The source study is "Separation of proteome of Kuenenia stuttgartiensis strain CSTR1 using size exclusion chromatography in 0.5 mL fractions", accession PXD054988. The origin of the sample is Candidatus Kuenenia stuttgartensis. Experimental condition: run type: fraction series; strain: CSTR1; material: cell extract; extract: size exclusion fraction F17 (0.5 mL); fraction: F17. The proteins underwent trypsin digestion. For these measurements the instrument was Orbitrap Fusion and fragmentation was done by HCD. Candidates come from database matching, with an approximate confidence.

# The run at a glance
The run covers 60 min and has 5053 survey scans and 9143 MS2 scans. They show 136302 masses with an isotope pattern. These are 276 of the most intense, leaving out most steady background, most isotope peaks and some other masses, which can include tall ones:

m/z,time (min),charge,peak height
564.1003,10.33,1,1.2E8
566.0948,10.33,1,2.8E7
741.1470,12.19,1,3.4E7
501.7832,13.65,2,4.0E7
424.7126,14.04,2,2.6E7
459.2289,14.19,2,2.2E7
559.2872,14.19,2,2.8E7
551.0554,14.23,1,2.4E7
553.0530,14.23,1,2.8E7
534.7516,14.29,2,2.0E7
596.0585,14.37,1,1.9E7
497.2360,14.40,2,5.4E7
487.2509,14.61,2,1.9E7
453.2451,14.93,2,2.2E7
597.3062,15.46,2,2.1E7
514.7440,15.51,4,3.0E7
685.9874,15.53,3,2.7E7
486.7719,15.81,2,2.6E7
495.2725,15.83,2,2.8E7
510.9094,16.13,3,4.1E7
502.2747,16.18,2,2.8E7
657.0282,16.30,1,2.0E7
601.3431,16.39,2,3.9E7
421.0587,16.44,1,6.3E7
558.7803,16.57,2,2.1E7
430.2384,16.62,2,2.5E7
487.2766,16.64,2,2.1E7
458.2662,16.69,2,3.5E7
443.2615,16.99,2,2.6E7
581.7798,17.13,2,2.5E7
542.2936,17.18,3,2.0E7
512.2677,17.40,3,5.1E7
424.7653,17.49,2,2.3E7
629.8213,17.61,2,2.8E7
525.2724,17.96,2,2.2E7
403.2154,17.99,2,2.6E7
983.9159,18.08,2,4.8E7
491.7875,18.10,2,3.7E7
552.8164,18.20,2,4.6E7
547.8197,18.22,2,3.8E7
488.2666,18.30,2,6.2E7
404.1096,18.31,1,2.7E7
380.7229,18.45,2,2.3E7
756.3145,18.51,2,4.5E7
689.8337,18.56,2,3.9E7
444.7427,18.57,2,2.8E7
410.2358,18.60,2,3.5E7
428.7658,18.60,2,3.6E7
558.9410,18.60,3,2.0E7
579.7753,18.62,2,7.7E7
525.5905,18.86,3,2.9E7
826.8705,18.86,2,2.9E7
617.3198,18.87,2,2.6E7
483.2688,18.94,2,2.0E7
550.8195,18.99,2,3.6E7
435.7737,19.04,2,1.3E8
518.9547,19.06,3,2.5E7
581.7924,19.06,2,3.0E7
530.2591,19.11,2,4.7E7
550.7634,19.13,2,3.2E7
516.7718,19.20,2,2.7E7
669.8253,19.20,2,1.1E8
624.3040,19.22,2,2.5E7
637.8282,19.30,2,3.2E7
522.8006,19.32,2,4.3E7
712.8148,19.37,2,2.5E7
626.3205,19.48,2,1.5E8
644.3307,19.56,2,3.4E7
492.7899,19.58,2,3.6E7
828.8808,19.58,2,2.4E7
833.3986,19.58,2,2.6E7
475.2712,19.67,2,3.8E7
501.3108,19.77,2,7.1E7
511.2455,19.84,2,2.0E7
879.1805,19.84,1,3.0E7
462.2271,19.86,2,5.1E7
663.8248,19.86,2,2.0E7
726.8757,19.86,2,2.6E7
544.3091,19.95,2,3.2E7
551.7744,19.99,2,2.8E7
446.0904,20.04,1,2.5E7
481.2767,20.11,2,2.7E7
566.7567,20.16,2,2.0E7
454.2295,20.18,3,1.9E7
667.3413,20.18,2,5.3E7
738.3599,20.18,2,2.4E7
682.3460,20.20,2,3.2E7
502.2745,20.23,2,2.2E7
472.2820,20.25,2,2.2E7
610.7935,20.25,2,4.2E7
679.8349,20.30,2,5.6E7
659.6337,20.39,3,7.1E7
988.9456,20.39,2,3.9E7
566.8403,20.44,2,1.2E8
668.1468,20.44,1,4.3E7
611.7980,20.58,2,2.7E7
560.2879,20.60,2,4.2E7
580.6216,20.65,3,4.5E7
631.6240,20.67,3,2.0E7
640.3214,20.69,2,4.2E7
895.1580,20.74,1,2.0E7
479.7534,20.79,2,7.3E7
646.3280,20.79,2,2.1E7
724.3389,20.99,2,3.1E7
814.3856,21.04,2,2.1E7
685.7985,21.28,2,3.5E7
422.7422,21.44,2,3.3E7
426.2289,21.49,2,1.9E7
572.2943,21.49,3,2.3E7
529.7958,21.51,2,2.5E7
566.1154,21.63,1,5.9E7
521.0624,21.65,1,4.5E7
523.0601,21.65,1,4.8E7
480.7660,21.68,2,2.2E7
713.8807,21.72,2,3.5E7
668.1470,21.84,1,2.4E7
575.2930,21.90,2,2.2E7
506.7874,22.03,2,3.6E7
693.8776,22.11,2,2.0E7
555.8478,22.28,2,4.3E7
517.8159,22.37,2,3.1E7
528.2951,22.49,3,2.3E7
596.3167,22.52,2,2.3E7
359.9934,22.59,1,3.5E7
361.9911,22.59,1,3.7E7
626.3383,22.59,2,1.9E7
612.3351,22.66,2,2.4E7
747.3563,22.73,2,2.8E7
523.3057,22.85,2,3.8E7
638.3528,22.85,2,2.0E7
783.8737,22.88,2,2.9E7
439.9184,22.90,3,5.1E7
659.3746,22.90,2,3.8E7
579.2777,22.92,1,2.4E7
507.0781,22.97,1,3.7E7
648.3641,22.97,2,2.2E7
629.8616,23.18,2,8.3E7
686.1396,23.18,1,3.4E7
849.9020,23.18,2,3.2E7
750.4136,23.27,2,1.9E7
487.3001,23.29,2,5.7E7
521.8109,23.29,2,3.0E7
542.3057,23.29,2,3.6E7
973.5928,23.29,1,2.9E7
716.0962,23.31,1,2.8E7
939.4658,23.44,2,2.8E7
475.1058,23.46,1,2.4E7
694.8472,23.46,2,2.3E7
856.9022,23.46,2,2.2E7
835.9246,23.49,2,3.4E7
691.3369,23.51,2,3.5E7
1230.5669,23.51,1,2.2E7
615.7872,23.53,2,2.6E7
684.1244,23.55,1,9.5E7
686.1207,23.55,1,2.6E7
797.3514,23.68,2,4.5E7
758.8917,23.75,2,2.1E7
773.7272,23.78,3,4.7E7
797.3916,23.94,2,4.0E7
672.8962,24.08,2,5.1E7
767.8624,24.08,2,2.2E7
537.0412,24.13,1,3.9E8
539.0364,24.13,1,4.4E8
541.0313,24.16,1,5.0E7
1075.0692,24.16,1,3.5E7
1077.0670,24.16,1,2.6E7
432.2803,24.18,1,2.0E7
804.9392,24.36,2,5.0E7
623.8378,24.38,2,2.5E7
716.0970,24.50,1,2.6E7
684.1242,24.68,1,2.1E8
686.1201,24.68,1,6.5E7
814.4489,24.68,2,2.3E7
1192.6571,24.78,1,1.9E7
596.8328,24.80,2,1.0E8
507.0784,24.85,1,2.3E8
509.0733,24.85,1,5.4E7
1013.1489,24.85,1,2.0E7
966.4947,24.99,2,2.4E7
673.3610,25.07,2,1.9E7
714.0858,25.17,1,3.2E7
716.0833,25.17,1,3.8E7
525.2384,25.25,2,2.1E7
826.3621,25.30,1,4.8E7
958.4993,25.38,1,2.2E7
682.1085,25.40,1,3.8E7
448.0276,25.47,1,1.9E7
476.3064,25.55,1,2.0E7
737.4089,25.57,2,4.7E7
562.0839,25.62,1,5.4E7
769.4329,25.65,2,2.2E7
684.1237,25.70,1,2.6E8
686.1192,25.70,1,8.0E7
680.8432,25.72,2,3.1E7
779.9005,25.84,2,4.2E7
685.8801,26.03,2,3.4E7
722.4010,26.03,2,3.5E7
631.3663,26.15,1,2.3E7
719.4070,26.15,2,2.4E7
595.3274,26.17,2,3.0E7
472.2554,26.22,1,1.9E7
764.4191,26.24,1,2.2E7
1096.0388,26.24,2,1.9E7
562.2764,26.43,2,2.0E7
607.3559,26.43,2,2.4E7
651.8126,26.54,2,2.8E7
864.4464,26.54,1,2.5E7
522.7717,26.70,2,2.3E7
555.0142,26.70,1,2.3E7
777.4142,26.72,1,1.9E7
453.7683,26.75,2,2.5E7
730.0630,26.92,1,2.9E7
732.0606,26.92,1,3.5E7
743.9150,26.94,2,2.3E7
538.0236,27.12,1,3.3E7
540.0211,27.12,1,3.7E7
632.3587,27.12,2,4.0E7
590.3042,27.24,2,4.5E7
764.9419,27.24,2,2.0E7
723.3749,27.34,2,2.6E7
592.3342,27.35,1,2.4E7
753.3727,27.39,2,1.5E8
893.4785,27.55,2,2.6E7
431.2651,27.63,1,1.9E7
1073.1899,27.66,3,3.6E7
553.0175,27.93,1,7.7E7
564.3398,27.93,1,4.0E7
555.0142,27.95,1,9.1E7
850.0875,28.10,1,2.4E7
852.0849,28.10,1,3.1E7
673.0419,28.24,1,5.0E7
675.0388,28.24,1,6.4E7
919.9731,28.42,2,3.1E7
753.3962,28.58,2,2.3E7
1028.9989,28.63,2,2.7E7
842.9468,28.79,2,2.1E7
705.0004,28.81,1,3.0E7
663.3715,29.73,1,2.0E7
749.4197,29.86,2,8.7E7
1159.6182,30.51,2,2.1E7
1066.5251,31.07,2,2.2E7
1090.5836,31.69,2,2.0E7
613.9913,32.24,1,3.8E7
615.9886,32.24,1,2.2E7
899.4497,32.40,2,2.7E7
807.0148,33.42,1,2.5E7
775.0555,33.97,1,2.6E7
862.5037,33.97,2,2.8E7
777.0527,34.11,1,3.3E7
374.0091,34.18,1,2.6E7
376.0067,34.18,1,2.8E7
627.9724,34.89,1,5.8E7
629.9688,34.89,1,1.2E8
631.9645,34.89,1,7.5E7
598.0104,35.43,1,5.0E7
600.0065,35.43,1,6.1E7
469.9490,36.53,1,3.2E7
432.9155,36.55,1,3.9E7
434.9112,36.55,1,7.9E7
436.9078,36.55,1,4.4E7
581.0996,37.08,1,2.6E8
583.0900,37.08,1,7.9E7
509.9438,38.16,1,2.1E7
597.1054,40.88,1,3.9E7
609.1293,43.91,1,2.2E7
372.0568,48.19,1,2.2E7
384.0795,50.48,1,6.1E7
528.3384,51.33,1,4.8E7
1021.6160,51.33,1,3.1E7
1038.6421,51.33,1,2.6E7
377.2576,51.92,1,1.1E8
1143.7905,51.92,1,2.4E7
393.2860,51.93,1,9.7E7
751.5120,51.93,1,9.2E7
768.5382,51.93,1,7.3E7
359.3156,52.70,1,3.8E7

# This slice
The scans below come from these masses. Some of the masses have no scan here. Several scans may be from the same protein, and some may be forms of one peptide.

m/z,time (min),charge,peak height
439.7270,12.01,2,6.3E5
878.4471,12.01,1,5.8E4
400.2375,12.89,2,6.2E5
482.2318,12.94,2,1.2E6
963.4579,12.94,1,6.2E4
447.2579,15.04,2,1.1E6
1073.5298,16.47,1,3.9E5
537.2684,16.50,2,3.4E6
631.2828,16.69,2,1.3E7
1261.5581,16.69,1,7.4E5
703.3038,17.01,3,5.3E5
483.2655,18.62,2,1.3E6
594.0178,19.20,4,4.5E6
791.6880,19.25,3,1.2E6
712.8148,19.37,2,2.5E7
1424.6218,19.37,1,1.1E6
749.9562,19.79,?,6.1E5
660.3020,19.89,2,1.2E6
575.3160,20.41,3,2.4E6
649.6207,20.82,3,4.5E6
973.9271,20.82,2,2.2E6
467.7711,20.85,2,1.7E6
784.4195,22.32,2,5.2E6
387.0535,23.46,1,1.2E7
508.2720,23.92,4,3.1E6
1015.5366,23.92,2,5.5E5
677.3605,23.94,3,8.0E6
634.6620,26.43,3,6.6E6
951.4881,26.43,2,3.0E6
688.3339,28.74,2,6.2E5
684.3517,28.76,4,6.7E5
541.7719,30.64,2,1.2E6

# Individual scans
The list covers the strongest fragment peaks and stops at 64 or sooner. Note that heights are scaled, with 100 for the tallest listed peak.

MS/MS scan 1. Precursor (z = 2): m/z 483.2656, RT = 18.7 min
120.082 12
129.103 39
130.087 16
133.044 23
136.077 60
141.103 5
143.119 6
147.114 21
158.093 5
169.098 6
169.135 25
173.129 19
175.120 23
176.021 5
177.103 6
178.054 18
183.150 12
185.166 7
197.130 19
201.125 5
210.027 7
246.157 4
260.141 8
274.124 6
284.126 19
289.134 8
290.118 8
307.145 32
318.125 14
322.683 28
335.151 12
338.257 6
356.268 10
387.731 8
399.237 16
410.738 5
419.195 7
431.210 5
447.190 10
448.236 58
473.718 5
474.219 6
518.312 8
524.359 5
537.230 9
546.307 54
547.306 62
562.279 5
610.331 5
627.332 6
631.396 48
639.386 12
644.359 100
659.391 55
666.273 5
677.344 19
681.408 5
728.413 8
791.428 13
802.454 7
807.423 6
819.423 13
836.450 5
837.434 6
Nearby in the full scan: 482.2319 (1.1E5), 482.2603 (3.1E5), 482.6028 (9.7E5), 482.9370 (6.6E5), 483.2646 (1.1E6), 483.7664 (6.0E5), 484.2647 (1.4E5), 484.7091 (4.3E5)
Hits:
#1 RIEFIC(+57.02)K (confidence 0.50)
Matched peaks:
ion	m/z
Imm-F	120.082
y1-H2O+	129.103
y1-NH3+	130.087
Imm-C(cam)	133.044
y1+	147.114
y2-H2O+	289.134
y2-NH3+	290.118
y2+	307.145
b3+	399.237
a4+	518.312
b4+	546.307
a5+	631.396
b5+	659.391
a6+	791.428
b6+	819.423
Apparently also in the isolation window: KKVPADYPVIC(+57.02)R (3+, m/z 482.60): y1+ 175.120, y2+ 335.151, b3+ 356.268, y3+ 448.236, b5+ 524.359, y4+ 547.306, b6+ 639.386, y5+ 644.359, b7+ 802.454, y6+ 807.423

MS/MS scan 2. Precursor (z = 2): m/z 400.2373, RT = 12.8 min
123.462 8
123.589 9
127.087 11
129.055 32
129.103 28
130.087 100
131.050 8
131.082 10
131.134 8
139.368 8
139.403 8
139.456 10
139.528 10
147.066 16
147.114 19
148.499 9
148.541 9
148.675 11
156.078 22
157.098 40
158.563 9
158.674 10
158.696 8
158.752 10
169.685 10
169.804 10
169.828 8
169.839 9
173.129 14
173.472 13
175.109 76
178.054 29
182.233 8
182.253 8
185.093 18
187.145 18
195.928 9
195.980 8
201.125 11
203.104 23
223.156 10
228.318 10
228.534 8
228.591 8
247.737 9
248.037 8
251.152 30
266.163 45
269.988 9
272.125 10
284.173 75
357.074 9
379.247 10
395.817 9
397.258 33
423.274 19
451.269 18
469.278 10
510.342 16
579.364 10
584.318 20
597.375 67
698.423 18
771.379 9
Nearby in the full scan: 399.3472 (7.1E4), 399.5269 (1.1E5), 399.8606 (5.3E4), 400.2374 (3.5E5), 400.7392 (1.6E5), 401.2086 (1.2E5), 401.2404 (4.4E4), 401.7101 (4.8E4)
Hits:
#1 TTSILHK (confidence 0.99)
Matched peaks:
ion	m/z
y1-H2O+	129.103
y1-NH3+	130.087
y1+	147.114
int(SI-CO)	173.129
a2+	175.109
b2-H2O+	185.093
int(SI)	201.125
b2+	203.104
int(LH-CO)	223.156
int(LH)	251.152
y2-H2O+	266.163
b3-H2O+	272.125
y2+	284.173
y3-H2O+	379.247
y3+	397.258
int(SILH)	451.269
y4+	510.342
y5-H2O+	579.364
y5+	597.375
y6+	698.423

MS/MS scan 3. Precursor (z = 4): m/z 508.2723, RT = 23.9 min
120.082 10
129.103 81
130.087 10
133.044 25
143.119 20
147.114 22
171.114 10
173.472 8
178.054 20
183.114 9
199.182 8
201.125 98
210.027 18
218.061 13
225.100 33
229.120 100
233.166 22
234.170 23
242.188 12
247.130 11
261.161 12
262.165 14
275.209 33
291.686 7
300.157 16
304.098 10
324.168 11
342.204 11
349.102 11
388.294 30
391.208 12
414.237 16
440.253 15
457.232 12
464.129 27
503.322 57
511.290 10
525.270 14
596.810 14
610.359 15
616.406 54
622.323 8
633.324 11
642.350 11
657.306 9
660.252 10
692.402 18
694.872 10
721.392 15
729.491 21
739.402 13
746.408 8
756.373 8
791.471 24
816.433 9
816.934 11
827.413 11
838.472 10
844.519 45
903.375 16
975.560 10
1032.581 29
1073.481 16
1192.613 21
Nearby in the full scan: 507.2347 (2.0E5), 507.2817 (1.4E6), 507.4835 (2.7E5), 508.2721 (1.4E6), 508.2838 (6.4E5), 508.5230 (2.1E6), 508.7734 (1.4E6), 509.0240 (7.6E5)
Hits:
#1 VEAVKDPVC(+57.02)GMDIIDIKK (confidence 0.99)
Matched peaks:
ion	m/z
y1-H2O+	129.103
y1-NH3+	130.087
Imm-C(cam)	133.044
int(AV-CO)	143.119
y1+	147.114
int(AV)	171.114
a2+	201.125
int(C(+57.02)G)	218.061
b2+	229.120
int(IK)	242.188
y2+	275.209
b3+	300.157
int(GMD)	304.098
int(DII)	342.204
int(C(+57.02)GM)	349.102
y3+	388.294
int(AVKD)	414.237
int(VKDP)	440.253
int(DIID)	457.232
int(C(+57.02)GMD)	464.129
y4+	503.322
y10++	596.810
y5+	616.406
b6+	642.350
int(PVC(+57.02)GMD)	660.252
y12++	694.872
b7-H2O+	721.392
y6+	729.491
b7+	739.402
y14++	816.433
y14++ isotope	816.934
b8+	838.472
y7+	844.519
y8+	975.560
y9+	1032.581
y10+	1192.613

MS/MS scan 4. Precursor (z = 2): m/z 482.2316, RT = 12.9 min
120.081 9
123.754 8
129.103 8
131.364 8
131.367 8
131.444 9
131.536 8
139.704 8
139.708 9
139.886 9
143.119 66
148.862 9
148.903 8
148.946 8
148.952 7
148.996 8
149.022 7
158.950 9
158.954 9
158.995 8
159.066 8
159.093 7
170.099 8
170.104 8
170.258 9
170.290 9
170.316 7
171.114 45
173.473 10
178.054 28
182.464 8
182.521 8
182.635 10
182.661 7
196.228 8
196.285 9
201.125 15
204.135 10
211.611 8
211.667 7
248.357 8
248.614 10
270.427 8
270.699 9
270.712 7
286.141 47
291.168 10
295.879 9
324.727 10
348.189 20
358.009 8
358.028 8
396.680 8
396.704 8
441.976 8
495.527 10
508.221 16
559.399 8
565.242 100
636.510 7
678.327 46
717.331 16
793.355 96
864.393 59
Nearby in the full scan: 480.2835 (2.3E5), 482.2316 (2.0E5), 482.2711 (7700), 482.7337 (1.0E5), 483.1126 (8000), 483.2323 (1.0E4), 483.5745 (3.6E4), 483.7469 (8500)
Hits:
#1 VADIGC(+57.02)GSGK (confidence 0.99)
Matched peaks:
ion	m/z
y1-H2O+	129.103
a2+	143.119
b2+	171.114
y2+	204.135
b3+	286.141
y3+	291.168
y4+	348.189
y5+	508.221
y6+	565.242
y7+	678.327
y8+	793.355
y9+	864.393

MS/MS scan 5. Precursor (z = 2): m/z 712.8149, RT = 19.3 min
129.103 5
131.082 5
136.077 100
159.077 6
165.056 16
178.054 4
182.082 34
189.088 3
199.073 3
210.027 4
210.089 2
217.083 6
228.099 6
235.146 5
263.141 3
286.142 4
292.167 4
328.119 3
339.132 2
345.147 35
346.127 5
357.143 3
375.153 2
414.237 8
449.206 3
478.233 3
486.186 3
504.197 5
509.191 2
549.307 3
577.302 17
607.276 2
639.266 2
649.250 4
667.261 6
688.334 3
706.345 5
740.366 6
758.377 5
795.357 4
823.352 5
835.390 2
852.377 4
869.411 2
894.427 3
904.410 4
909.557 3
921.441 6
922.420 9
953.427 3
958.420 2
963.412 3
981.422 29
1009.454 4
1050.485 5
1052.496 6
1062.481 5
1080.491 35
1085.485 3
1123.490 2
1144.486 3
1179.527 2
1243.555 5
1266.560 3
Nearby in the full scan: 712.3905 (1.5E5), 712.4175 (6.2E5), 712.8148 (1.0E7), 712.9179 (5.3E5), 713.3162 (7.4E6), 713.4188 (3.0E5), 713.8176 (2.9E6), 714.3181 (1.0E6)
Hits:
#1 ASSEEYKGEVYY (confidence 0.99)
Matched peaks:
ion	m/z
a2+	131.082
Imm-Y	136.077
b2+	159.077
y1+	182.082
int(SE-CO)	189.088
int(SE-H2O)	199.073
int(SE)	217.083
b3-H2O+	228.099
int(VY-CO)	235.146
int(VY)	263.141
int(GEV)	286.142
int(YK)	292.167
y2+	345.147
int(SEE)	346.127
b4-H2O+	357.143
b4+	375.153
int(KGEV)	414.237
int(GEVY)	449.206
int(EYKG)	478.233
b5-H2O+	486.186
b5+	504.197
int(SEEY)	509.191
a6+	639.266
b6-H2O+	649.250
b6+	667.261
y6-H2O+	740.366
y6+	758.377
b7+	795.357
b8+	852.377
y7-NH3+	904.410
y7+	921.441
a9+	953.427
b9-H2O+	963.412
b9+	981.422
y8+	1050.485
a10+	1052.496
b10-H2O+	1062.481
b10+	1080.491
y9+	1179.527
b11+	1243.555
y10+	1266.560

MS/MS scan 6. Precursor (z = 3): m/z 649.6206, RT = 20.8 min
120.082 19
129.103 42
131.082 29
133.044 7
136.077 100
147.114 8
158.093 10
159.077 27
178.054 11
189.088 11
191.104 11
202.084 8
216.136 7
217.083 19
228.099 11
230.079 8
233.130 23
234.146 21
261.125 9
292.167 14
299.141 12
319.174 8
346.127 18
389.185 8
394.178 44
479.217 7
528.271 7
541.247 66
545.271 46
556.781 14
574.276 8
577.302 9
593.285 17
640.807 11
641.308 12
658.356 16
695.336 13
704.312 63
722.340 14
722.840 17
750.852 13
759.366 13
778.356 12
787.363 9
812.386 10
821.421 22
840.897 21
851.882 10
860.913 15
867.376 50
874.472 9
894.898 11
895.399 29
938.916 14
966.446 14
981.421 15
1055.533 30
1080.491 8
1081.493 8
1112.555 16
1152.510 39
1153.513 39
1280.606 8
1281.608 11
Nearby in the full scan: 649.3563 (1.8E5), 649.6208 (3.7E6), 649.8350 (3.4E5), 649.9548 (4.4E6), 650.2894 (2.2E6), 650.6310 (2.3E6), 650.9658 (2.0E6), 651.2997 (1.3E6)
Relative to scan 5, the neutral mass is about 522.22 Da heavier. Shared peaks include that scan's b2+, b9+ and b10+. Moved by the same mass: scan 5's y1+ to 704.312 (y5+ here), y2+ to 867.376 (y6+ here), y6+ to 1280.606 (y10+ here).
Hits:
#1 ASSEEYKGEVYYFC(+57.02)SK (confidence 0.99)
Matched peaks:
ion	m/z
Imm-F	120.082
y1-H2O+	129.103
a2+	131.082
Imm-C(cam)	133.044
Imm-Y	136.077
y1+	147.114
b2+	159.077
int(SE-CO)	189.088
y2-H2O+	216.136
int(SE)	217.083
b3-H2O+	228.099
y2+	234.146
int(YK)	292.167
int(SEE)	346.127
y3+	394.178
y4+	541.247
y10++	640.807
y10++ isotope	641.308
y5+	704.312
y11++	722.340
y11++ isotope	722.840
y6+	867.376
y14++	894.898
y7+	966.446
b9+	981.421
b10+	1080.491
b10+ isotope	1081.493
y9+	1152.510
y9+ isotope	1153.513
y10+	1280.606
y10+ isotope	1281.608

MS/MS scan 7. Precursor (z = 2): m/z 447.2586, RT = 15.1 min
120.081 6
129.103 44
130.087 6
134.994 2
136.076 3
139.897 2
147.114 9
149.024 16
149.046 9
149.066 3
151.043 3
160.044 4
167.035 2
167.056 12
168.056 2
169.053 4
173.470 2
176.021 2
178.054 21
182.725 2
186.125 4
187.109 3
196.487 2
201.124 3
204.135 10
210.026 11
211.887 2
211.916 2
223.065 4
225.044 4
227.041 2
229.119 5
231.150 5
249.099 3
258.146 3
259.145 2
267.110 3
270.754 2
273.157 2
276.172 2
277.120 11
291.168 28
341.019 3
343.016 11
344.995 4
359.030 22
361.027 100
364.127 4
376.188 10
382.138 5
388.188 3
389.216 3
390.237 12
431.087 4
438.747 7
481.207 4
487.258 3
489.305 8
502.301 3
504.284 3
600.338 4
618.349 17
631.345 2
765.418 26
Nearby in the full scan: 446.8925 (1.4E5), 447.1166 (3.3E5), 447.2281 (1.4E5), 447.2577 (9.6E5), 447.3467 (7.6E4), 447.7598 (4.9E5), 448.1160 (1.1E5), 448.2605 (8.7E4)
Hits:
#1 KFEVVSGK (confidence 0.99)
Matched peaks:
ion	m/z
Imm-F	120.081
y1-H2O+	129.103
y1-NH3+	130.087
y1+	147.114
y2-H2O+	186.125
y2-NH3+	187.109
y2+	204.135
b2-NH3+	259.145
y3-H2O+	273.157
b2+	276.172
y3+	291.168
int(FEV)	376.188
b3-NH3+	388.188
y4+	390.237
precursor-NH3++	438.747
b4-NH3+	487.258
y5+	489.305
b4+	504.284
y6-H2O+	600.338
y6+	618.349
y7+	765.418

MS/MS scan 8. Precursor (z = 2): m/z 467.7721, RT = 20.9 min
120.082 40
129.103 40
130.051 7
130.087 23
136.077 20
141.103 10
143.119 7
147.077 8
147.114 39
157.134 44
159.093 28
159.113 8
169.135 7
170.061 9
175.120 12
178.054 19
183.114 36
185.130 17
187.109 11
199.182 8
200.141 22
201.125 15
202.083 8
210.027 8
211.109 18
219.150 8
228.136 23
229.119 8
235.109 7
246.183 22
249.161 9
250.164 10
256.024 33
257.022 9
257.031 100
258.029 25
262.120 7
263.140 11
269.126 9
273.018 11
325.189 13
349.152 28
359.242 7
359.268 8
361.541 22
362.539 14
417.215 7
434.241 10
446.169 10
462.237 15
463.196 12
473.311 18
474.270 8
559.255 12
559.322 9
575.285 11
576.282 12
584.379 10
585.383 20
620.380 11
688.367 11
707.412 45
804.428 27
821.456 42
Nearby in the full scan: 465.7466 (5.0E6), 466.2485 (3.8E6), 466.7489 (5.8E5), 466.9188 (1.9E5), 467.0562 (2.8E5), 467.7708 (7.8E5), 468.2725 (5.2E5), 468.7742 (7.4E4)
Hits:
#1 LNSFNIVK (confidence 0.99)
Matched peaks:
ion	m/z
Imm-F	120.082
y1-H2O+	129.103
y1-NH3+	130.087
y1+	147.114
a2+	200.141
b2-NH3+	211.109
b2+	228.136
y2+	246.183
int(NSF)	349.152
y3+	359.268
a4+	434.241
b4+	462.237
int(NSFN)	463.196
y4+	473.311
b5-NH3+	559.255
b5+	576.282
y5+	620.380
y6+	707.412
y7-NH3+	804.428
y7+	821.456

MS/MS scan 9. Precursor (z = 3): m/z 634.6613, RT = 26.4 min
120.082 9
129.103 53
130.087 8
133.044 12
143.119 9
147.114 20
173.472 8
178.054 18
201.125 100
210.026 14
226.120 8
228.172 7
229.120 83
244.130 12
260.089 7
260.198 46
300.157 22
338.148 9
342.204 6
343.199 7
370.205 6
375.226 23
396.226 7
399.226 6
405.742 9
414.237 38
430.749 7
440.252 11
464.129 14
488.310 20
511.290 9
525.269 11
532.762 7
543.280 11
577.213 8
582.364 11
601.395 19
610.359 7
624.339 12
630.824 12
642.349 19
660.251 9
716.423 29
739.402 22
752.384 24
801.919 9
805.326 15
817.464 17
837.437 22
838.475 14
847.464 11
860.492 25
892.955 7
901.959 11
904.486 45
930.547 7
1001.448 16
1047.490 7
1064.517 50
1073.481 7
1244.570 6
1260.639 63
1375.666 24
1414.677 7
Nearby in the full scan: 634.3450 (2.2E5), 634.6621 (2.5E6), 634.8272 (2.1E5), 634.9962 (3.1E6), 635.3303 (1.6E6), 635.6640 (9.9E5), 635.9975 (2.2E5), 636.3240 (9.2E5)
Against scan 3, this peptide measures about 128.10 Da lighter. Shared peaks include scan 3's b2+, b3+, b6+, b7+, b8+ and y1+. Shifted by that mass: scan 3's y3+ to 260.198 (y2+ here), y4+ to 375.226 (y3+ here), y5+ to 488.310 (y4+ here), y6+ to 601.395 (y5+ here), y7+ to 716.423 (y6+ here).
Hits:
#1 VEAVKDPVC(+57.02)GMDIIDIK (confidence 0.99)
Matched peaks:
ion	m/z
y1-H2O+	129.103
y1-NH3+	130.087
Imm-C(cam)	133.044
y1+	147.114
a2+	201.125
int(VK)	228.172
b2+	229.120
int(KD)	244.130
y2+	260.198
b3+	300.157
int(DII)	342.204
int(VKD)	343.199
b7++	370.205
y3+	375.226
b4+	399.226
int(AVKD)	414.237
int(VKDP)	440.252
int(C(+57.02)GMD)	464.129
y4+	488.310
y9++	532.762
y5+	601.395
b6-H2O+	624.339
y11++	630.824
b6+	642.349
int(PVC(+57.02)GMD)	660.251
y6+	716.423
b7+	739.402
y13++	752.384
y14++	801.919
y15++	837.437
b8+	838.475
y7+	847.464
y16-H2O++	892.955
y16++	901.959
y8+	904.486
y9-NH3+	1047.490
y9+	1064.517
y11+	1260.639
y12+	1375.666
b13+	1414.677

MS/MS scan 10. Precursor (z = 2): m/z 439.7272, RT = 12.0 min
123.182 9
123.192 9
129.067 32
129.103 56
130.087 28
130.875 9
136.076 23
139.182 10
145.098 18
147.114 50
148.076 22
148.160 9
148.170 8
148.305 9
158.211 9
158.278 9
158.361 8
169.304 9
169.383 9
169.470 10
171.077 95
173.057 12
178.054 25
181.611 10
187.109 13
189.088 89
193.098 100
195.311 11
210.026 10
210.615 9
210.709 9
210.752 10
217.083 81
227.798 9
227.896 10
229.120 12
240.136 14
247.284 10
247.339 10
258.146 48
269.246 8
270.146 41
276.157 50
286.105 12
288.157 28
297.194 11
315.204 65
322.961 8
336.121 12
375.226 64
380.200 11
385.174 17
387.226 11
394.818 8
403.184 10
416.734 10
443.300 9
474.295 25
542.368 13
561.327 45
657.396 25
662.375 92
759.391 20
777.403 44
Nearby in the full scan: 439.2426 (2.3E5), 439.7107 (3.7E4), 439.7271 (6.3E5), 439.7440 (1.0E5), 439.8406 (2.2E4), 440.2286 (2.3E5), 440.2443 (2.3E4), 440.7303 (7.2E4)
Hits:
#1 TDTSVVEK (confidence 0.99)
Matched peaks:
ion	m/z
y1-H2O+	129.103
y1-NH3+	130.087
y1+	147.114
int(SV)	187.109
a2+	189.088
b2+	217.083
int(VE)	229.120
y2-H2O+	258.146
int(TSV-H2O)	270.146
y2+	276.157
int(TSV)	288.157
y3+	375.226
y7-H2O++	380.200
int(TSVV)	387.226
int(DTSV)	403.184
y4+	474.295
y5+	561.327
y6+	662.375
y7-H2O+	759.391
y7+	777.403

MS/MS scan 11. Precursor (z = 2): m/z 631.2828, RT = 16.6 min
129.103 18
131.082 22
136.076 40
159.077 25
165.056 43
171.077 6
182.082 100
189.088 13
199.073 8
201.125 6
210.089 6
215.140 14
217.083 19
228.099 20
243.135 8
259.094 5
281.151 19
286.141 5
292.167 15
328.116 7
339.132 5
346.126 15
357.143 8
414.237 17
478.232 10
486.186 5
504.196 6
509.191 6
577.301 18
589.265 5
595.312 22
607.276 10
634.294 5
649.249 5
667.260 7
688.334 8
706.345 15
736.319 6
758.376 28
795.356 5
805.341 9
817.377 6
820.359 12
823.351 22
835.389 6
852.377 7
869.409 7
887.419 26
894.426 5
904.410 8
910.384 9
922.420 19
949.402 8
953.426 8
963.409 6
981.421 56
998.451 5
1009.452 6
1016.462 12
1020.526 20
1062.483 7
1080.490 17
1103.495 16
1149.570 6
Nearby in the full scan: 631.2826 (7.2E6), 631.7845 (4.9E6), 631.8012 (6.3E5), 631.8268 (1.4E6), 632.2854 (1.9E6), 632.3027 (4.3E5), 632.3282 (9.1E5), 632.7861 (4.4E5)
Against scan 5, the neutral mass is about 163.06 Da lighter. The peaks in common include scan 5's b2+, b5+, b6+, b7+, b8+, b9+, b10+ and y1+. Shifted by that mass: scan 5's y6+ to 595.312 (y5+ here), y7+ to 758.376 (y6+ here), y8+ to 887.419 (y7+ here), y9+ to 1016.462 (y8+ here), y10+ to 1103.495 (y9+ here).
Hits:
#1 ASSEEYKGEVY (confidence 0.99)
Matched peaks:
ion	m/z
a2+	131.082
Imm-Y	136.076
b2+	159.077
y1+	182.082
int(SE-CO)	189.088
int(SE-H2O)	199.073
int(SE)	217.083
b3-H2O+	228.099
int(EE)	259.094
y2+	281.151
int(GEV)	286.141
int(YK)	292.167
int(SEE-H2O)	328.116
int(SEE)	346.126
b4-H2O+	357.143
int(KGEV)	414.237
int(EYKG)	478.232
b5-H2O+	486.186
b5+	504.196
int(SEEY)	509.191
y5-H2O+	577.301
y5+	595.312
b6-H2O+	649.249
b6+	667.260
y6+	758.376
b7+	795.356
b8+	852.377
y7-H2O+	869.409
y7+	887.419
a9+	953.426
b9-H2O+	963.409
b9+	981.421
y8-H2O+	998.451
y8+	1016.462
b10-H2O+	1062.483
b10+	1080.490
y9+	1103.495

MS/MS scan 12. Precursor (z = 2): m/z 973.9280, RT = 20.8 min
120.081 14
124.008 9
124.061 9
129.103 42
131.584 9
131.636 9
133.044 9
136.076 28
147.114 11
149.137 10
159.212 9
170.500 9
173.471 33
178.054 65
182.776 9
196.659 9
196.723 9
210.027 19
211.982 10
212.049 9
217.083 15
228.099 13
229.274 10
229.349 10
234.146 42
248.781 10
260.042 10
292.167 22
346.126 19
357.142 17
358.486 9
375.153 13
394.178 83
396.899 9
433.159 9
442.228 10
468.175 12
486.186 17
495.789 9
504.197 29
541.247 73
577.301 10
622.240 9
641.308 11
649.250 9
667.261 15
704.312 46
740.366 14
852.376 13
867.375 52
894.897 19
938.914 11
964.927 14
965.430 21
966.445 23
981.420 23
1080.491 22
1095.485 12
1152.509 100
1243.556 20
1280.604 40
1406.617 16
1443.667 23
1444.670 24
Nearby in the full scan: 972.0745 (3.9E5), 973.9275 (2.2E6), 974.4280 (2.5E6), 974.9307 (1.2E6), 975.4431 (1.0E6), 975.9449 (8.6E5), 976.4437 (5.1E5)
The same neutral mass as scan 6, in a different charge state and at about the same time. The peaks in common include scan 6's y3+, y4+, y5+, y6+, y7+, y9+, y10+ and y14++.
Hits:
#1 ASSEEYKGEVYYFC(+57.02)SK (confidence 0.99)
Matched peaks:
ion	m/z
Imm-F	120.081
y1-H2O+	129.103
Imm-C(cam)	133.044
Imm-Y	136.076
y1+	147.114
int(SE)	217.083
b3-H2O+	228.099
y2+	234.146
int(YK)	292.167
int(SEE)	346.126
b4-H2O+	357.142
b4+	375.153
y3+	394.178
int(SSEE)	433.159
b5-H2O+	486.186
b5+	504.197
y4+	541.247
b6-H2O+	649.250
b6+	667.261
y5+	704.312
b8+	852.376
y6+	867.375
y14++	894.897
precursor-H2O++	964.927
precursor-H2O++ isotope	965.430
y7+	966.445
b9+	981.420
b10+	1080.491
y8+	1095.485
y9+	1152.509
b11+	1243.556
y10+	1280.604
b12+	1406.617
y11+	1443.667
y11+ isotope	1444.670

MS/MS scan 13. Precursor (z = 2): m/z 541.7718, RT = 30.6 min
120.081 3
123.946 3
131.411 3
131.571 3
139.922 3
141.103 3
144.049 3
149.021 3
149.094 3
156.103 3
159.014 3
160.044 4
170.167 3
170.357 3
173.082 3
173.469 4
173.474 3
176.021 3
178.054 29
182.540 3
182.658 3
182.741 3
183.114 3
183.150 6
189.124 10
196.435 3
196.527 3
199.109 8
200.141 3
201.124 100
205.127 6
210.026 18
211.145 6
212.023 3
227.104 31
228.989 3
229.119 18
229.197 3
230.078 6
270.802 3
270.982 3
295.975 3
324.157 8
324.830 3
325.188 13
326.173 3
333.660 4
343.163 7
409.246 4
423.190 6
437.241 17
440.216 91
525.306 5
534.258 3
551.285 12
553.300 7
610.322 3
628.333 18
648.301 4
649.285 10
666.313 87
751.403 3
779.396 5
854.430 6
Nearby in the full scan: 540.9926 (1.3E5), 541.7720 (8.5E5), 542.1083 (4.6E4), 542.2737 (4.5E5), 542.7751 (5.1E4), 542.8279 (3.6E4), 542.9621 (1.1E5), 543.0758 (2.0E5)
Hits:
#1 DIPEPLNDLG (confidence 0.60)
#2 DIPEPNLDLG (confidence 0.10)
Matched peaks for the leading candidate:
ion	m/z
y2+	189.124
a2+	201.124
b2+	229.119
int(PEP)	324.157
int(PLN)	325.188
b3+	326.173
int(LND)	343.163
int(IPEP)	437.241
int(PLND)	440.216
b5-H2O+	534.258
int(PEPLN)	551.285
int(PLNDL)	553.300
y6-H2O+	610.322
y6+	628.333
int(PEPLND)	666.313
a7+	751.403
b7+	779.396
y8+	854.430

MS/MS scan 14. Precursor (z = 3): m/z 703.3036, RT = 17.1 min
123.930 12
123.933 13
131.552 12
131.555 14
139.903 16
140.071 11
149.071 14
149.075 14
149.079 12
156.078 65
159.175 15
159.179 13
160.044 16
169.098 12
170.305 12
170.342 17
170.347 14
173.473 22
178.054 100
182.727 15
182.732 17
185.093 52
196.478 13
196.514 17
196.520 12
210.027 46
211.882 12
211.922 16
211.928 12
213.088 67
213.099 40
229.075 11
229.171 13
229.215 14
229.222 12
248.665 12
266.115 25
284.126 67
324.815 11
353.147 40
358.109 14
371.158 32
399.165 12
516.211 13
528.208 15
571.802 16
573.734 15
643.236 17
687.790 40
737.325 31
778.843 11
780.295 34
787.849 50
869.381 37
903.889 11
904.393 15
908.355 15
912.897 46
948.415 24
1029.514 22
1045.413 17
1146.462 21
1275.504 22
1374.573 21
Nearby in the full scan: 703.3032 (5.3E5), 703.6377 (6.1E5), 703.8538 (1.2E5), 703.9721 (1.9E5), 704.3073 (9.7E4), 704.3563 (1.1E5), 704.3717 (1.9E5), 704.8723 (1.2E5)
Hits:
#1 DPASYTVVETHQHDEGEGH (confidence 0.99)
Matched peaks:
ion	m/z
y1+	156.078
int(PA)	169.098
a2+	185.093
b2+	213.088
y2+	213.099
b3-H2O+	266.115
b3+	284.126
b4-H2O+	353.147
b4+	371.158
y4+	399.165
b5-H2O+	516.211
y5+	528.208
y10++	573.734
y6+	643.236
y12++	687.790
y13++	737.325
y14-H2O++	778.843
y7+	780.295
y14++	787.849
y15++	869.381
y16-H2O++	903.889
y16-H2O++ isotope	904.393
y8+	908.355
y16++	912.897
b17++	948.415
y9+	1045.413
y10+	1146.462
y11+	1275.504
y12+	1374.573

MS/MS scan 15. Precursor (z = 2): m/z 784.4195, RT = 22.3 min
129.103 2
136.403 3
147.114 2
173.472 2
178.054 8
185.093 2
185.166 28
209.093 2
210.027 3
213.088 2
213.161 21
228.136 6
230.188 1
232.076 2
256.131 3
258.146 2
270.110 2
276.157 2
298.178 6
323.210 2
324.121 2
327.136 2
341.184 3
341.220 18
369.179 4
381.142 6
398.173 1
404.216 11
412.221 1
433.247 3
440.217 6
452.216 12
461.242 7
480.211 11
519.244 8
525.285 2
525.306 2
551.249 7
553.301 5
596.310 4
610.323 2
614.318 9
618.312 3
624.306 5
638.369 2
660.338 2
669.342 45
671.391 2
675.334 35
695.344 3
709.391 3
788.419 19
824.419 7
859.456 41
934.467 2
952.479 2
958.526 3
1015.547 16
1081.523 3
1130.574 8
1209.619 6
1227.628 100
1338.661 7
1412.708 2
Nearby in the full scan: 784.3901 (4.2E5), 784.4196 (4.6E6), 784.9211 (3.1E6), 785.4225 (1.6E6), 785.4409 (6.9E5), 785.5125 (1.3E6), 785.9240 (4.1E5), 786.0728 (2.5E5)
Hits:
#1 LVQPDGVAIGVDGAEK (confidence 0.99)
Matched peaks:
ion	m/z
y1-H2O+	129.103
y1+	147.114
int(PD-CO)	185.093
a2+	185.166
int(PD)	213.088
b2+	213.161
int(VQ)	228.136
y2-H2O+	258.146
int(PDG)	270.110
y2+	276.157
b3-H2O+	323.210
b3+	341.220
int(PDGV)	369.179
y4+	404.216
int(VQPD)	440.217
y5+	519.244
a5+	525.306
b5+	553.301
b6+	610.323
y13++	614.318
y6+	618.312
y14-H2O++	669.342
y7+	675.334
b7+	709.391
y8+	788.419
y9+	859.456
y10+	958.526
y11+	1015.547
y12+	1130.574
y13-H2O+	1209.619
y13+	1227.628
y14-NH3+	1338.661

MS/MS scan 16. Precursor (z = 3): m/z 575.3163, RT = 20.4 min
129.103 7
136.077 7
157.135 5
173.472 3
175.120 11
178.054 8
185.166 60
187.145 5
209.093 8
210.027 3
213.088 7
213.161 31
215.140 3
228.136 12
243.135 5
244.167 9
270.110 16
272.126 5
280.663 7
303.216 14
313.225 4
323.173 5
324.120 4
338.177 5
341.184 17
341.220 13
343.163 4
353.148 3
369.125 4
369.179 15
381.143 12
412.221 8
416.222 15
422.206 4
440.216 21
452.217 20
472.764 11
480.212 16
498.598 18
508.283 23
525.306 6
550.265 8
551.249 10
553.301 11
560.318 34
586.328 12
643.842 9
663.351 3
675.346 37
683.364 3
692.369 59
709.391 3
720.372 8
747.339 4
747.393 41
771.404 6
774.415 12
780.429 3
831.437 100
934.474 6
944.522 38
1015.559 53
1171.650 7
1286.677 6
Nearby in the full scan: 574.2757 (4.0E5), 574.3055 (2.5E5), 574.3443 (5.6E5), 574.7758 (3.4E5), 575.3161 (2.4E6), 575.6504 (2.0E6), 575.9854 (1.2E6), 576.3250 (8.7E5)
Relative to scan 15, this peptide measures about 156.10 Da heavier. Shared peaks include that scan's b2+, b3+, b5+ and b7+. Moved by the same mass: scan 15's y1+ to 303.216 (y2+ here), y4+ to 560.318 (y5+ here), y5+ to 675.346 (y6+ here), y6+ to 774.415 (y7+ here), y7+ to 831.437 (y8+ here).
Hits:
#1 LVQPDGVAIGVDGAEKR (confidence 0.99)
Matched peaks:
ion	m/z
y1+	175.120
a2+	185.166
int(PD)	213.088
b2+	213.161
int(VQ)	228.136
int(PDG)	270.110
int(DGV)	272.126
y5++	280.663
y2+	303.216
a3+	313.225
y6++	338.177
b3+	341.220
int(DGVA)	343.163
int(PDGV)	369.179
y8++	416.222
int(VQPD)	440.216
y9++	472.764
y10++	508.283
a5+	525.306
b5+	553.301
y5+	560.318
y12++	586.328
y13++	643.842
y6+	675.346
y14-H2O++	683.364
y14++	692.369
b7+	709.391
y15-H2O++	747.393
y7+	774.415
b8+	780.429
y8+	831.437
y9+	944.522
y10+	1015.559
y12+	1171.650
y13+	1286.677

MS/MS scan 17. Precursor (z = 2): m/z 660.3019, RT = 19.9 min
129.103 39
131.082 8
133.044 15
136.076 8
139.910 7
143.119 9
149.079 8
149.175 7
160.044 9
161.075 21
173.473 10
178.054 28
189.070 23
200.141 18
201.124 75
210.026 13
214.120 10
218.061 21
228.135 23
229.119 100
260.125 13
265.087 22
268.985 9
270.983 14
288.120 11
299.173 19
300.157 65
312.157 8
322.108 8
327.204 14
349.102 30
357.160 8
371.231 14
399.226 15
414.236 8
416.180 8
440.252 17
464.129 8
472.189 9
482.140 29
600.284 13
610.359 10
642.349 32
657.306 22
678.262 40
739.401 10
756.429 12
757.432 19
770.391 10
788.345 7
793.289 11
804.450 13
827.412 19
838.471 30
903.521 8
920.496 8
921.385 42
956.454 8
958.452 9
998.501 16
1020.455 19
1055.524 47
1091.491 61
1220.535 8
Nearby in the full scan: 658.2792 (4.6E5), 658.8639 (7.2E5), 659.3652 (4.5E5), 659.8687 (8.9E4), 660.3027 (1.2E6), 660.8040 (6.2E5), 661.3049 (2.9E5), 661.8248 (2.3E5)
Compared with scan 9, this peptide measures about 582.37 Da lighter. Shared peaks include that scan's b2+, b3+, b4+, b6+, b7+ and b8+. Moved by the same mass: scan 9's y7+ to 265.087 (y2+ here), y8+ to 322.108 (y3+ here), y9+ to 482.140 (y4+ here), y11+ to 678.262 (y6+ here), y12+ to 793.289 (y7+ here).
Hits:
#1 VEAVKDPVC(+57.02)GMD (confidence 0.99)
Matched peaks:
ion	m/z
Imm-C(cam)	133.044
int(GM-CO)	161.075
int(GM)	189.070
a2+	201.124
int(C(+57.02)G)	218.061
b2+	229.119
y2+	265.087
b3+	300.157
int(DPV)	312.157
y3+	322.108
int(C(+57.02)GM)	349.102
int(PVC(+57.02))	357.160
a4+	371.231
b4+	399.226
int(AVKD)	414.236
int(VKDP)	440.252
y4-H2O+	464.129
int(DPVC(+57.02))	472.189
y4+	482.140
b6+	642.349
y6+	678.262
b7+	739.401
y7+	793.289
b8+	838.471
y8+	921.385
b9+	998.501
y9+	1020.455
b10+	1055.524
y10+	1091.491
y11+	1220.535

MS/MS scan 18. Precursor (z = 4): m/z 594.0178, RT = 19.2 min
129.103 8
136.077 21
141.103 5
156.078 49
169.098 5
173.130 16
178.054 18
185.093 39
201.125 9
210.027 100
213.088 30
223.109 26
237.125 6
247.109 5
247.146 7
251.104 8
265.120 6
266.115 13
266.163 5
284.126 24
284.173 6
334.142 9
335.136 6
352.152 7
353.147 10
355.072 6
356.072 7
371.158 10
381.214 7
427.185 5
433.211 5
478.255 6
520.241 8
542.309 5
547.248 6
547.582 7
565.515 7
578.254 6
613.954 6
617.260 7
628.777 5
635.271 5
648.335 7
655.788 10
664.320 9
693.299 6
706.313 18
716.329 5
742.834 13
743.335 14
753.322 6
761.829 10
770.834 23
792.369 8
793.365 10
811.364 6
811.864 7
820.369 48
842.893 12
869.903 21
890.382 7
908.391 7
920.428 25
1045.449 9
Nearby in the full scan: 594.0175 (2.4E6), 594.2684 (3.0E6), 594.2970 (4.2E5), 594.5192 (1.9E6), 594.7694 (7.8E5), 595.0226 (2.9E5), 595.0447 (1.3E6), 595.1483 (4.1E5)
Against scan 14, the neutral mass is about 265.15 Da heavier. Recurring here: scan 14's b2+, b3+, b4+ and y1+. Moved by the same mass: that scan's y2+ to 478.255 (y4+ here), y4+ to 664.320 (y6+ here), y5+ to 793.365 (y7+ here), y6+ to 908.391 (y8+ here), y7+ to 1045.449 (y9+ here).
Hits:
#1 DPASYTVVETHQHDEGEGHKH (confidence 0.99)
Matched peaks:
ion	m/z
Imm-Y	136.077
int(PA-CO)	141.103
y1+	156.078
int(PA)	169.098
int(TV-CO)	173.130
a2+	185.093
int(TV)	201.125
b2+	213.088
int(SY-CO)	223.109
int(YT-CO)	237.125
int(YT-H2O)	247.109
int(SY)	251.104
int(YT)	265.120
b3-H2O+	266.115
y2-H2O+	266.163
b3+	284.126
y2+	284.173
int(SYT-H2O)	334.142
int(SYT)	352.152
b4-H2O+	353.147
b4+	371.158
y4+	478.255
int(PASYT)	520.241
y14+++	547.248
y14+++ isotope	547.582
y10-H2O++	578.254
y16+++	613.954
b6-H2O+	617.260
b6+	635.271
y11++	655.788
y6+	664.320
y12++	706.313
b7-H2O+	716.329
y13-H2O++	761.829
y13++	770.834
y7+	793.365
y14-H2O++	811.364
y14-H2O++ isotope	811.864
y14++	820.369
y15++	869.903
y8-H2O+	890.382
y8+	908.391
y16++	920.428
y9+	1045.449

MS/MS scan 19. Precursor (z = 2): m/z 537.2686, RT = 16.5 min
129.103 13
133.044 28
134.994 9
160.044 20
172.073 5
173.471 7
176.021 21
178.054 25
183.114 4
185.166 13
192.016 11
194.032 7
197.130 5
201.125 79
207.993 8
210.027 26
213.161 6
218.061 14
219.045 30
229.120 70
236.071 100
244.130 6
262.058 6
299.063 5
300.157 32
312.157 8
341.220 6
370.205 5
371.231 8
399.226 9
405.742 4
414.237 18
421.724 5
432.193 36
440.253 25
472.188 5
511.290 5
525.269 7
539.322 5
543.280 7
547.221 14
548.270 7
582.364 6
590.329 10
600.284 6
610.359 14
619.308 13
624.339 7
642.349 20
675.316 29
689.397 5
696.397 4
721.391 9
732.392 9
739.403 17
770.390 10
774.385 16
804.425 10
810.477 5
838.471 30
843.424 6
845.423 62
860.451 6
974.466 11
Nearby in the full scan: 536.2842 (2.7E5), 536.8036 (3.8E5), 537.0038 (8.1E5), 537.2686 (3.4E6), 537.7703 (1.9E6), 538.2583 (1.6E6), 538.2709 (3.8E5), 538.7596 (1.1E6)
Relative to scan 17, this peptide measures about 246.07 Da lighter. The peaks in common include scan 17's b2+, b3+, b4+, b6+, b7+ and b8+. Shifted by that mass: that scan's y4+ to 236.071 (y2+ here), y6+ to 432.193 (y4+ here), y7+ to 547.221 (y5+ here), y8+ to 675.316 (y6+ here), y9+ to 774.385 (y7+ here).
Hits:
#1 VEAVKDPVC(+57.02)G (confidence 0.99)
Matched peaks:
ion	m/z
Imm-C(cam)	133.044
int(PV)	197.130
a2+	201.125
y2-H2O+	218.061
b2+	229.120
y2+	236.071
int(KD)	244.130
b3+	300.157
int(DPV)	312.157
b7++	370.205
a4+	371.231
b4+	399.226
int(AVKD)	414.237
y4+	432.193
int(VKDP)	440.253
int(DPVC(+57.02))	472.188
y5+	547.221
b6-H2O+	624.339
b6+	642.349
y6+	675.316
b7-H2O+	721.391
b7+	739.403
y7+	774.385
a8+	810.477
b8+	838.471
y8+	845.423
y9+	974.466

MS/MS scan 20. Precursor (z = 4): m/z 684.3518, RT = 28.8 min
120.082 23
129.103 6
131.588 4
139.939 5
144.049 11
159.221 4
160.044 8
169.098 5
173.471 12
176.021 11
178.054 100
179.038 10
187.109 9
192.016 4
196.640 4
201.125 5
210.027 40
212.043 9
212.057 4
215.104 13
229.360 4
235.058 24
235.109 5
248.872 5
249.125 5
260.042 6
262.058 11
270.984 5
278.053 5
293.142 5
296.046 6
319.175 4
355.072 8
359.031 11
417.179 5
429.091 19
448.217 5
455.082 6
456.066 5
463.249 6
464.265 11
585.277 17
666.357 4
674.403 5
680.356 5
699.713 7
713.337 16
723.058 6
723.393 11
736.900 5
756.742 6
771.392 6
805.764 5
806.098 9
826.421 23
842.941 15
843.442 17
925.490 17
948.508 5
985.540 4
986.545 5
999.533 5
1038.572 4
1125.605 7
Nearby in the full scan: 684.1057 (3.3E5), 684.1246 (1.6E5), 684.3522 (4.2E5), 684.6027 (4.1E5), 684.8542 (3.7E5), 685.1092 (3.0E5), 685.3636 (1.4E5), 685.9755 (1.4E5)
Hits: no confident match

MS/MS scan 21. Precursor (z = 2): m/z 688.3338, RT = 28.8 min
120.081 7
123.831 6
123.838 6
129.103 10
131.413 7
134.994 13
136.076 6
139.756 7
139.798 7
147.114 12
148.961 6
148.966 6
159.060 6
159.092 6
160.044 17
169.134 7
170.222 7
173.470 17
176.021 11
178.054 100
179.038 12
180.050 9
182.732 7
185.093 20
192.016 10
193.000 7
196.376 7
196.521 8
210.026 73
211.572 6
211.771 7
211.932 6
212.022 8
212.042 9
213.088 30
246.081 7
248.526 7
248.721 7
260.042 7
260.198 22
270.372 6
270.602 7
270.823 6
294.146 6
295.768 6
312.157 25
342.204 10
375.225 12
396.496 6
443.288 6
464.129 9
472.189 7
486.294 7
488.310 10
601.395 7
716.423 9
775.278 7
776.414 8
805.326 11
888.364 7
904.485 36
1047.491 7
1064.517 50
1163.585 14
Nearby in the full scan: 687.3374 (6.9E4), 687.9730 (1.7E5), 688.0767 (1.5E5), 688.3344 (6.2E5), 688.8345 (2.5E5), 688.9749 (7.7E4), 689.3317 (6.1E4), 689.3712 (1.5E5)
Relative to scan 9, the neutral mass is about 526.31 Da lighter. Recurring here: scan 9's y1+, y2+, y3+, y4+, y5+, y6+, y8+ and y9+. Moved by the same mass: that scan's b7+ to 213.088 (b2+ here), b8+ to 312.157 (b3+ here), b13+ to 888.364 (b8+ here).
Hits:
#1 DPVC(+57.02)GMDIIDIK (confidence 0.99)
Matched peaks:
ion	m/z
y1-H2O+	129.103
y1+	147.114
a2+	185.093
b2+	213.088
y2+	260.198
b3-H2O+	294.146
b3+	312.157
int(DII)	342.204
y3+	375.225
int(C(+57.02)GMD)	464.129
b4+	472.189
y4+	488.310
y5+	601.395
y6+	716.423
b7+	775.278
b8+	888.364
y8+	904.485
y9-NH3+	1047.491
y9+	1064.517
y10+	1163.585

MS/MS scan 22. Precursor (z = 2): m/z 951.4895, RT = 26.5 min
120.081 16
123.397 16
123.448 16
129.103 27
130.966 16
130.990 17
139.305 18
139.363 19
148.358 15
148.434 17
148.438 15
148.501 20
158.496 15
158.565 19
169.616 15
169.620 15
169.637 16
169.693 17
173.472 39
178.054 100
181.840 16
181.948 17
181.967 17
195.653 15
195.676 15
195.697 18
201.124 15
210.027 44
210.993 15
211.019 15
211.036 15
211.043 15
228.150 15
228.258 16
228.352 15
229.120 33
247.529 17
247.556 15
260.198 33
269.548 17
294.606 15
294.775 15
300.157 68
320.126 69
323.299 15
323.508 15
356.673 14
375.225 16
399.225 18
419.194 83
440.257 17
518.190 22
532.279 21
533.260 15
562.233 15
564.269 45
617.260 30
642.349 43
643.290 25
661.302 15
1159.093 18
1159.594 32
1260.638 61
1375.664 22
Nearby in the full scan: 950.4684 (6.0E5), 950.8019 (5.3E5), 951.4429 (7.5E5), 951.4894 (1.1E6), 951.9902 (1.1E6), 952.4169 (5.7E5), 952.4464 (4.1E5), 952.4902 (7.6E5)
Same neutral mass as scan 9, in a different charge state and at about the same time. Recurring here: that scan's b2+, b3+, b4+, b6+, y2+, y3+, y11+ and y12+.
Hits:
#1 VEAVKDPVC(+57.02)GMDIIDIK (confidence 0.90)
Matched peaks:
ion	m/z
y1-H2O+	129.103
a2+	201.124
b2+	229.120
y2+	260.198
b3+	300.157
y3+	375.225
b4+	399.225
b6+	642.349
y11+	1260.638
y12+	1375.664

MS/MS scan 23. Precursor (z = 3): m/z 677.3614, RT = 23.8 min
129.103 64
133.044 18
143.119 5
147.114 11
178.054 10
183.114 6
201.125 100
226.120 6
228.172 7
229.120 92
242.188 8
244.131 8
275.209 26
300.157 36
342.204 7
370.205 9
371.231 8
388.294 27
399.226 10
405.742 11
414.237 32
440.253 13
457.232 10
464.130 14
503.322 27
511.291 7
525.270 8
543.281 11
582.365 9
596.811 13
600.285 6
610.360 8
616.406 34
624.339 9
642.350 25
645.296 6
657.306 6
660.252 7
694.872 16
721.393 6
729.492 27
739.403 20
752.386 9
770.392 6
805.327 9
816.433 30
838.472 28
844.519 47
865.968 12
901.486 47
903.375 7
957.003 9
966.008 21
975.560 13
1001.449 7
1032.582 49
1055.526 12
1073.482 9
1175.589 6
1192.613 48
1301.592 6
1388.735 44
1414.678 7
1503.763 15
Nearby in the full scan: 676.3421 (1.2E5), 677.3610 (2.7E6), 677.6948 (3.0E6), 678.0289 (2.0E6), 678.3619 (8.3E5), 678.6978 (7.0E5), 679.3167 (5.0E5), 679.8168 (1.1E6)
The same neutral mass as scan 3, in a different charge state and at about the same time. The peaks in common include that scan's y6+, y7+, y8+, y9+, y10+, y10++, y12++ and y14++.
Hits:
#1 VEAVKDPVC(+57.02)GMDIIDIKK (confidence 0.99)
Matched peaks:
ion	m/z
y1-H2O+	129.103
Imm-C(cam)	133.044
y1+	147.114
a2+	201.125
int(VK)	228.172
b2+	229.120
int(IK)	242.188
int(KD)	244.131
y2+	275.209
b3+	300.157
int(DII)	342.204
b7++	370.205
a4+	371.231
y3+	388.294
b4+	399.226
int(AVKD)	414.237
int(VKDP)	440.253
int(DIID)	457.232
int(C(+57.02)GMD)	464.130
y4+	503.322
y10++	596.811
y5+	616.406
b6-H2O+	624.339
b6+	642.350
int(PVC(+57.02)GMD)	660.252
y12++	694.872
b7-H2O+	721.393
y6+	729.492
b7+	739.403
y13++	752.386
y14++	816.433
b8+	838.472
y7+	844.519
y15++	865.968
y16++	901.486
y17-H2O++	957.003
y17++	966.008
y8+	975.560
y9+	1032.582
b10+	1055.526
y10-NH3+	1175.589
y10+	1192.613
b12+	1301.592
y12+	1388.735
b13+	1414.678
y13+	1503.763

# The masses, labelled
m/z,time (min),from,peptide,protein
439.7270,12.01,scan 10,TDTSVVEK,pcm
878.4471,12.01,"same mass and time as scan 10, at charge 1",TDTSVVEK,pcm
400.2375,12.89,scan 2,TTSILHK,pcm
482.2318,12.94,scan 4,VADIGC(+57.02)GSGK,pcm
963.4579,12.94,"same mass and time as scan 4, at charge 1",VADIGC(+57.02)GSGK,pcm
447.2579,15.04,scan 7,KFEVVSGK,pcm
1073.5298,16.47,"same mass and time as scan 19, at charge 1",VEAVKDPVC(+57.02)G,Exported protein (A0A6G7GSY7)
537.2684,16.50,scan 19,VEAVKDPVC(+57.02)G,Exported protein (A0A6G7GSY7)
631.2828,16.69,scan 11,ASSEEYKGEVY,Exported protein (A0A6G7GSY7)
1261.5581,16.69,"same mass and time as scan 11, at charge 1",ASSEEYKGEVY,Exported protein (A0A6G7GSY7)
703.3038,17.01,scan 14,DPASYTVVETHQHDEGEGH,Exported protein (A0A6G7GSY7)
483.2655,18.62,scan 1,RIEFIC(+57.02)K (uncertain),"pcm, if the peptide is right"
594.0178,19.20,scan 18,DPASYTVVETHQHDEGEGHKH,Exported protein (A0A6G7GSY7)
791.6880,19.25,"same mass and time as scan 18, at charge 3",DPASYTVVETHQHDEGEGHKH,Exported protein (A0A6G7GSY7)
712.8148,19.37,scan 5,ASSEEYKGEVYY,Exported protein (A0A6G7GSY7)
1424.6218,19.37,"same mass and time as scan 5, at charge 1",ASSEEYKGEVYY,Exported protein (A0A6G7GSY7)
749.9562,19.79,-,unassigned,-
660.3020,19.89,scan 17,VEAVKDPVC(+57.02)GMD,Exported protein (A0A6G7GSY7)
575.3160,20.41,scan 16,LVQPDGVAIGVDGAEKR,pcm
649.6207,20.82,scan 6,ASSEEYKGEVYYFC(+57.02)SK,Exported protein (A0A6G7GSY7)
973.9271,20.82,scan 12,ASSEEYKGEVYYFC(+57.02)SK,Exported protein (A0A6G7GSY7)
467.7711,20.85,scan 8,LNSFNIVK,pcm
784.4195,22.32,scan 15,LVQPDGVAIGVDGAEK,pcm
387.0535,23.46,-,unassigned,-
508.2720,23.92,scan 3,VEAVKDPVC(+57.02)GMDIIDIKK,Exported protein (A0A6G7GSY7)
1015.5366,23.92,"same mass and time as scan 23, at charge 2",VEAVKDPVC(+57.02)GMDIIDIKK,Exported protein (A0A6G7GSY7)
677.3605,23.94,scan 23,VEAVKDPVC(+57.02)GMDIIDIKK,Exported protein (A0A6G7GSY7)
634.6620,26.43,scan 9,VEAVKDPVC(+57.02)GMDIIDIK,Exported protein (A0A6G7GSY7)
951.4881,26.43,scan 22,VEAVKDPVC(+57.02)GMDIIDIK,Exported protein (A0A6G7GSY7)
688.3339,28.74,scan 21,DPVC(+57.02)GMDIIDIK,Exported protein (A0A6G7GSY7)
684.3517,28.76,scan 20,unassigned,-
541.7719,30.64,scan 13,DIPEPLNDLG (uncertain),"pcm, if the peptide is right"

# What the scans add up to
- Scans 2, 4, 7, 8, 10, 15 and 16: 7 peptides of Protein-L-isoaspartate O-methyltransferase (pcm, Q1PVH9, Kuenenia stuttgartiensis). These scans cover residues 21-28, 41-74, 118-125 and 218-225 of its 269 residues. Scans 1 and 13 may belong here too.
- Scans 3, 5, 6, 9, 11, 12, 14, 17, 18, 19, 21, 22 and 23: 10 peptides of Exported protein (KsCSTR_31820, A0A6G7GSY7, Kuenenia stuttgartiensis). These scans cover residues 59-92 and 101-121 of its 121 residues.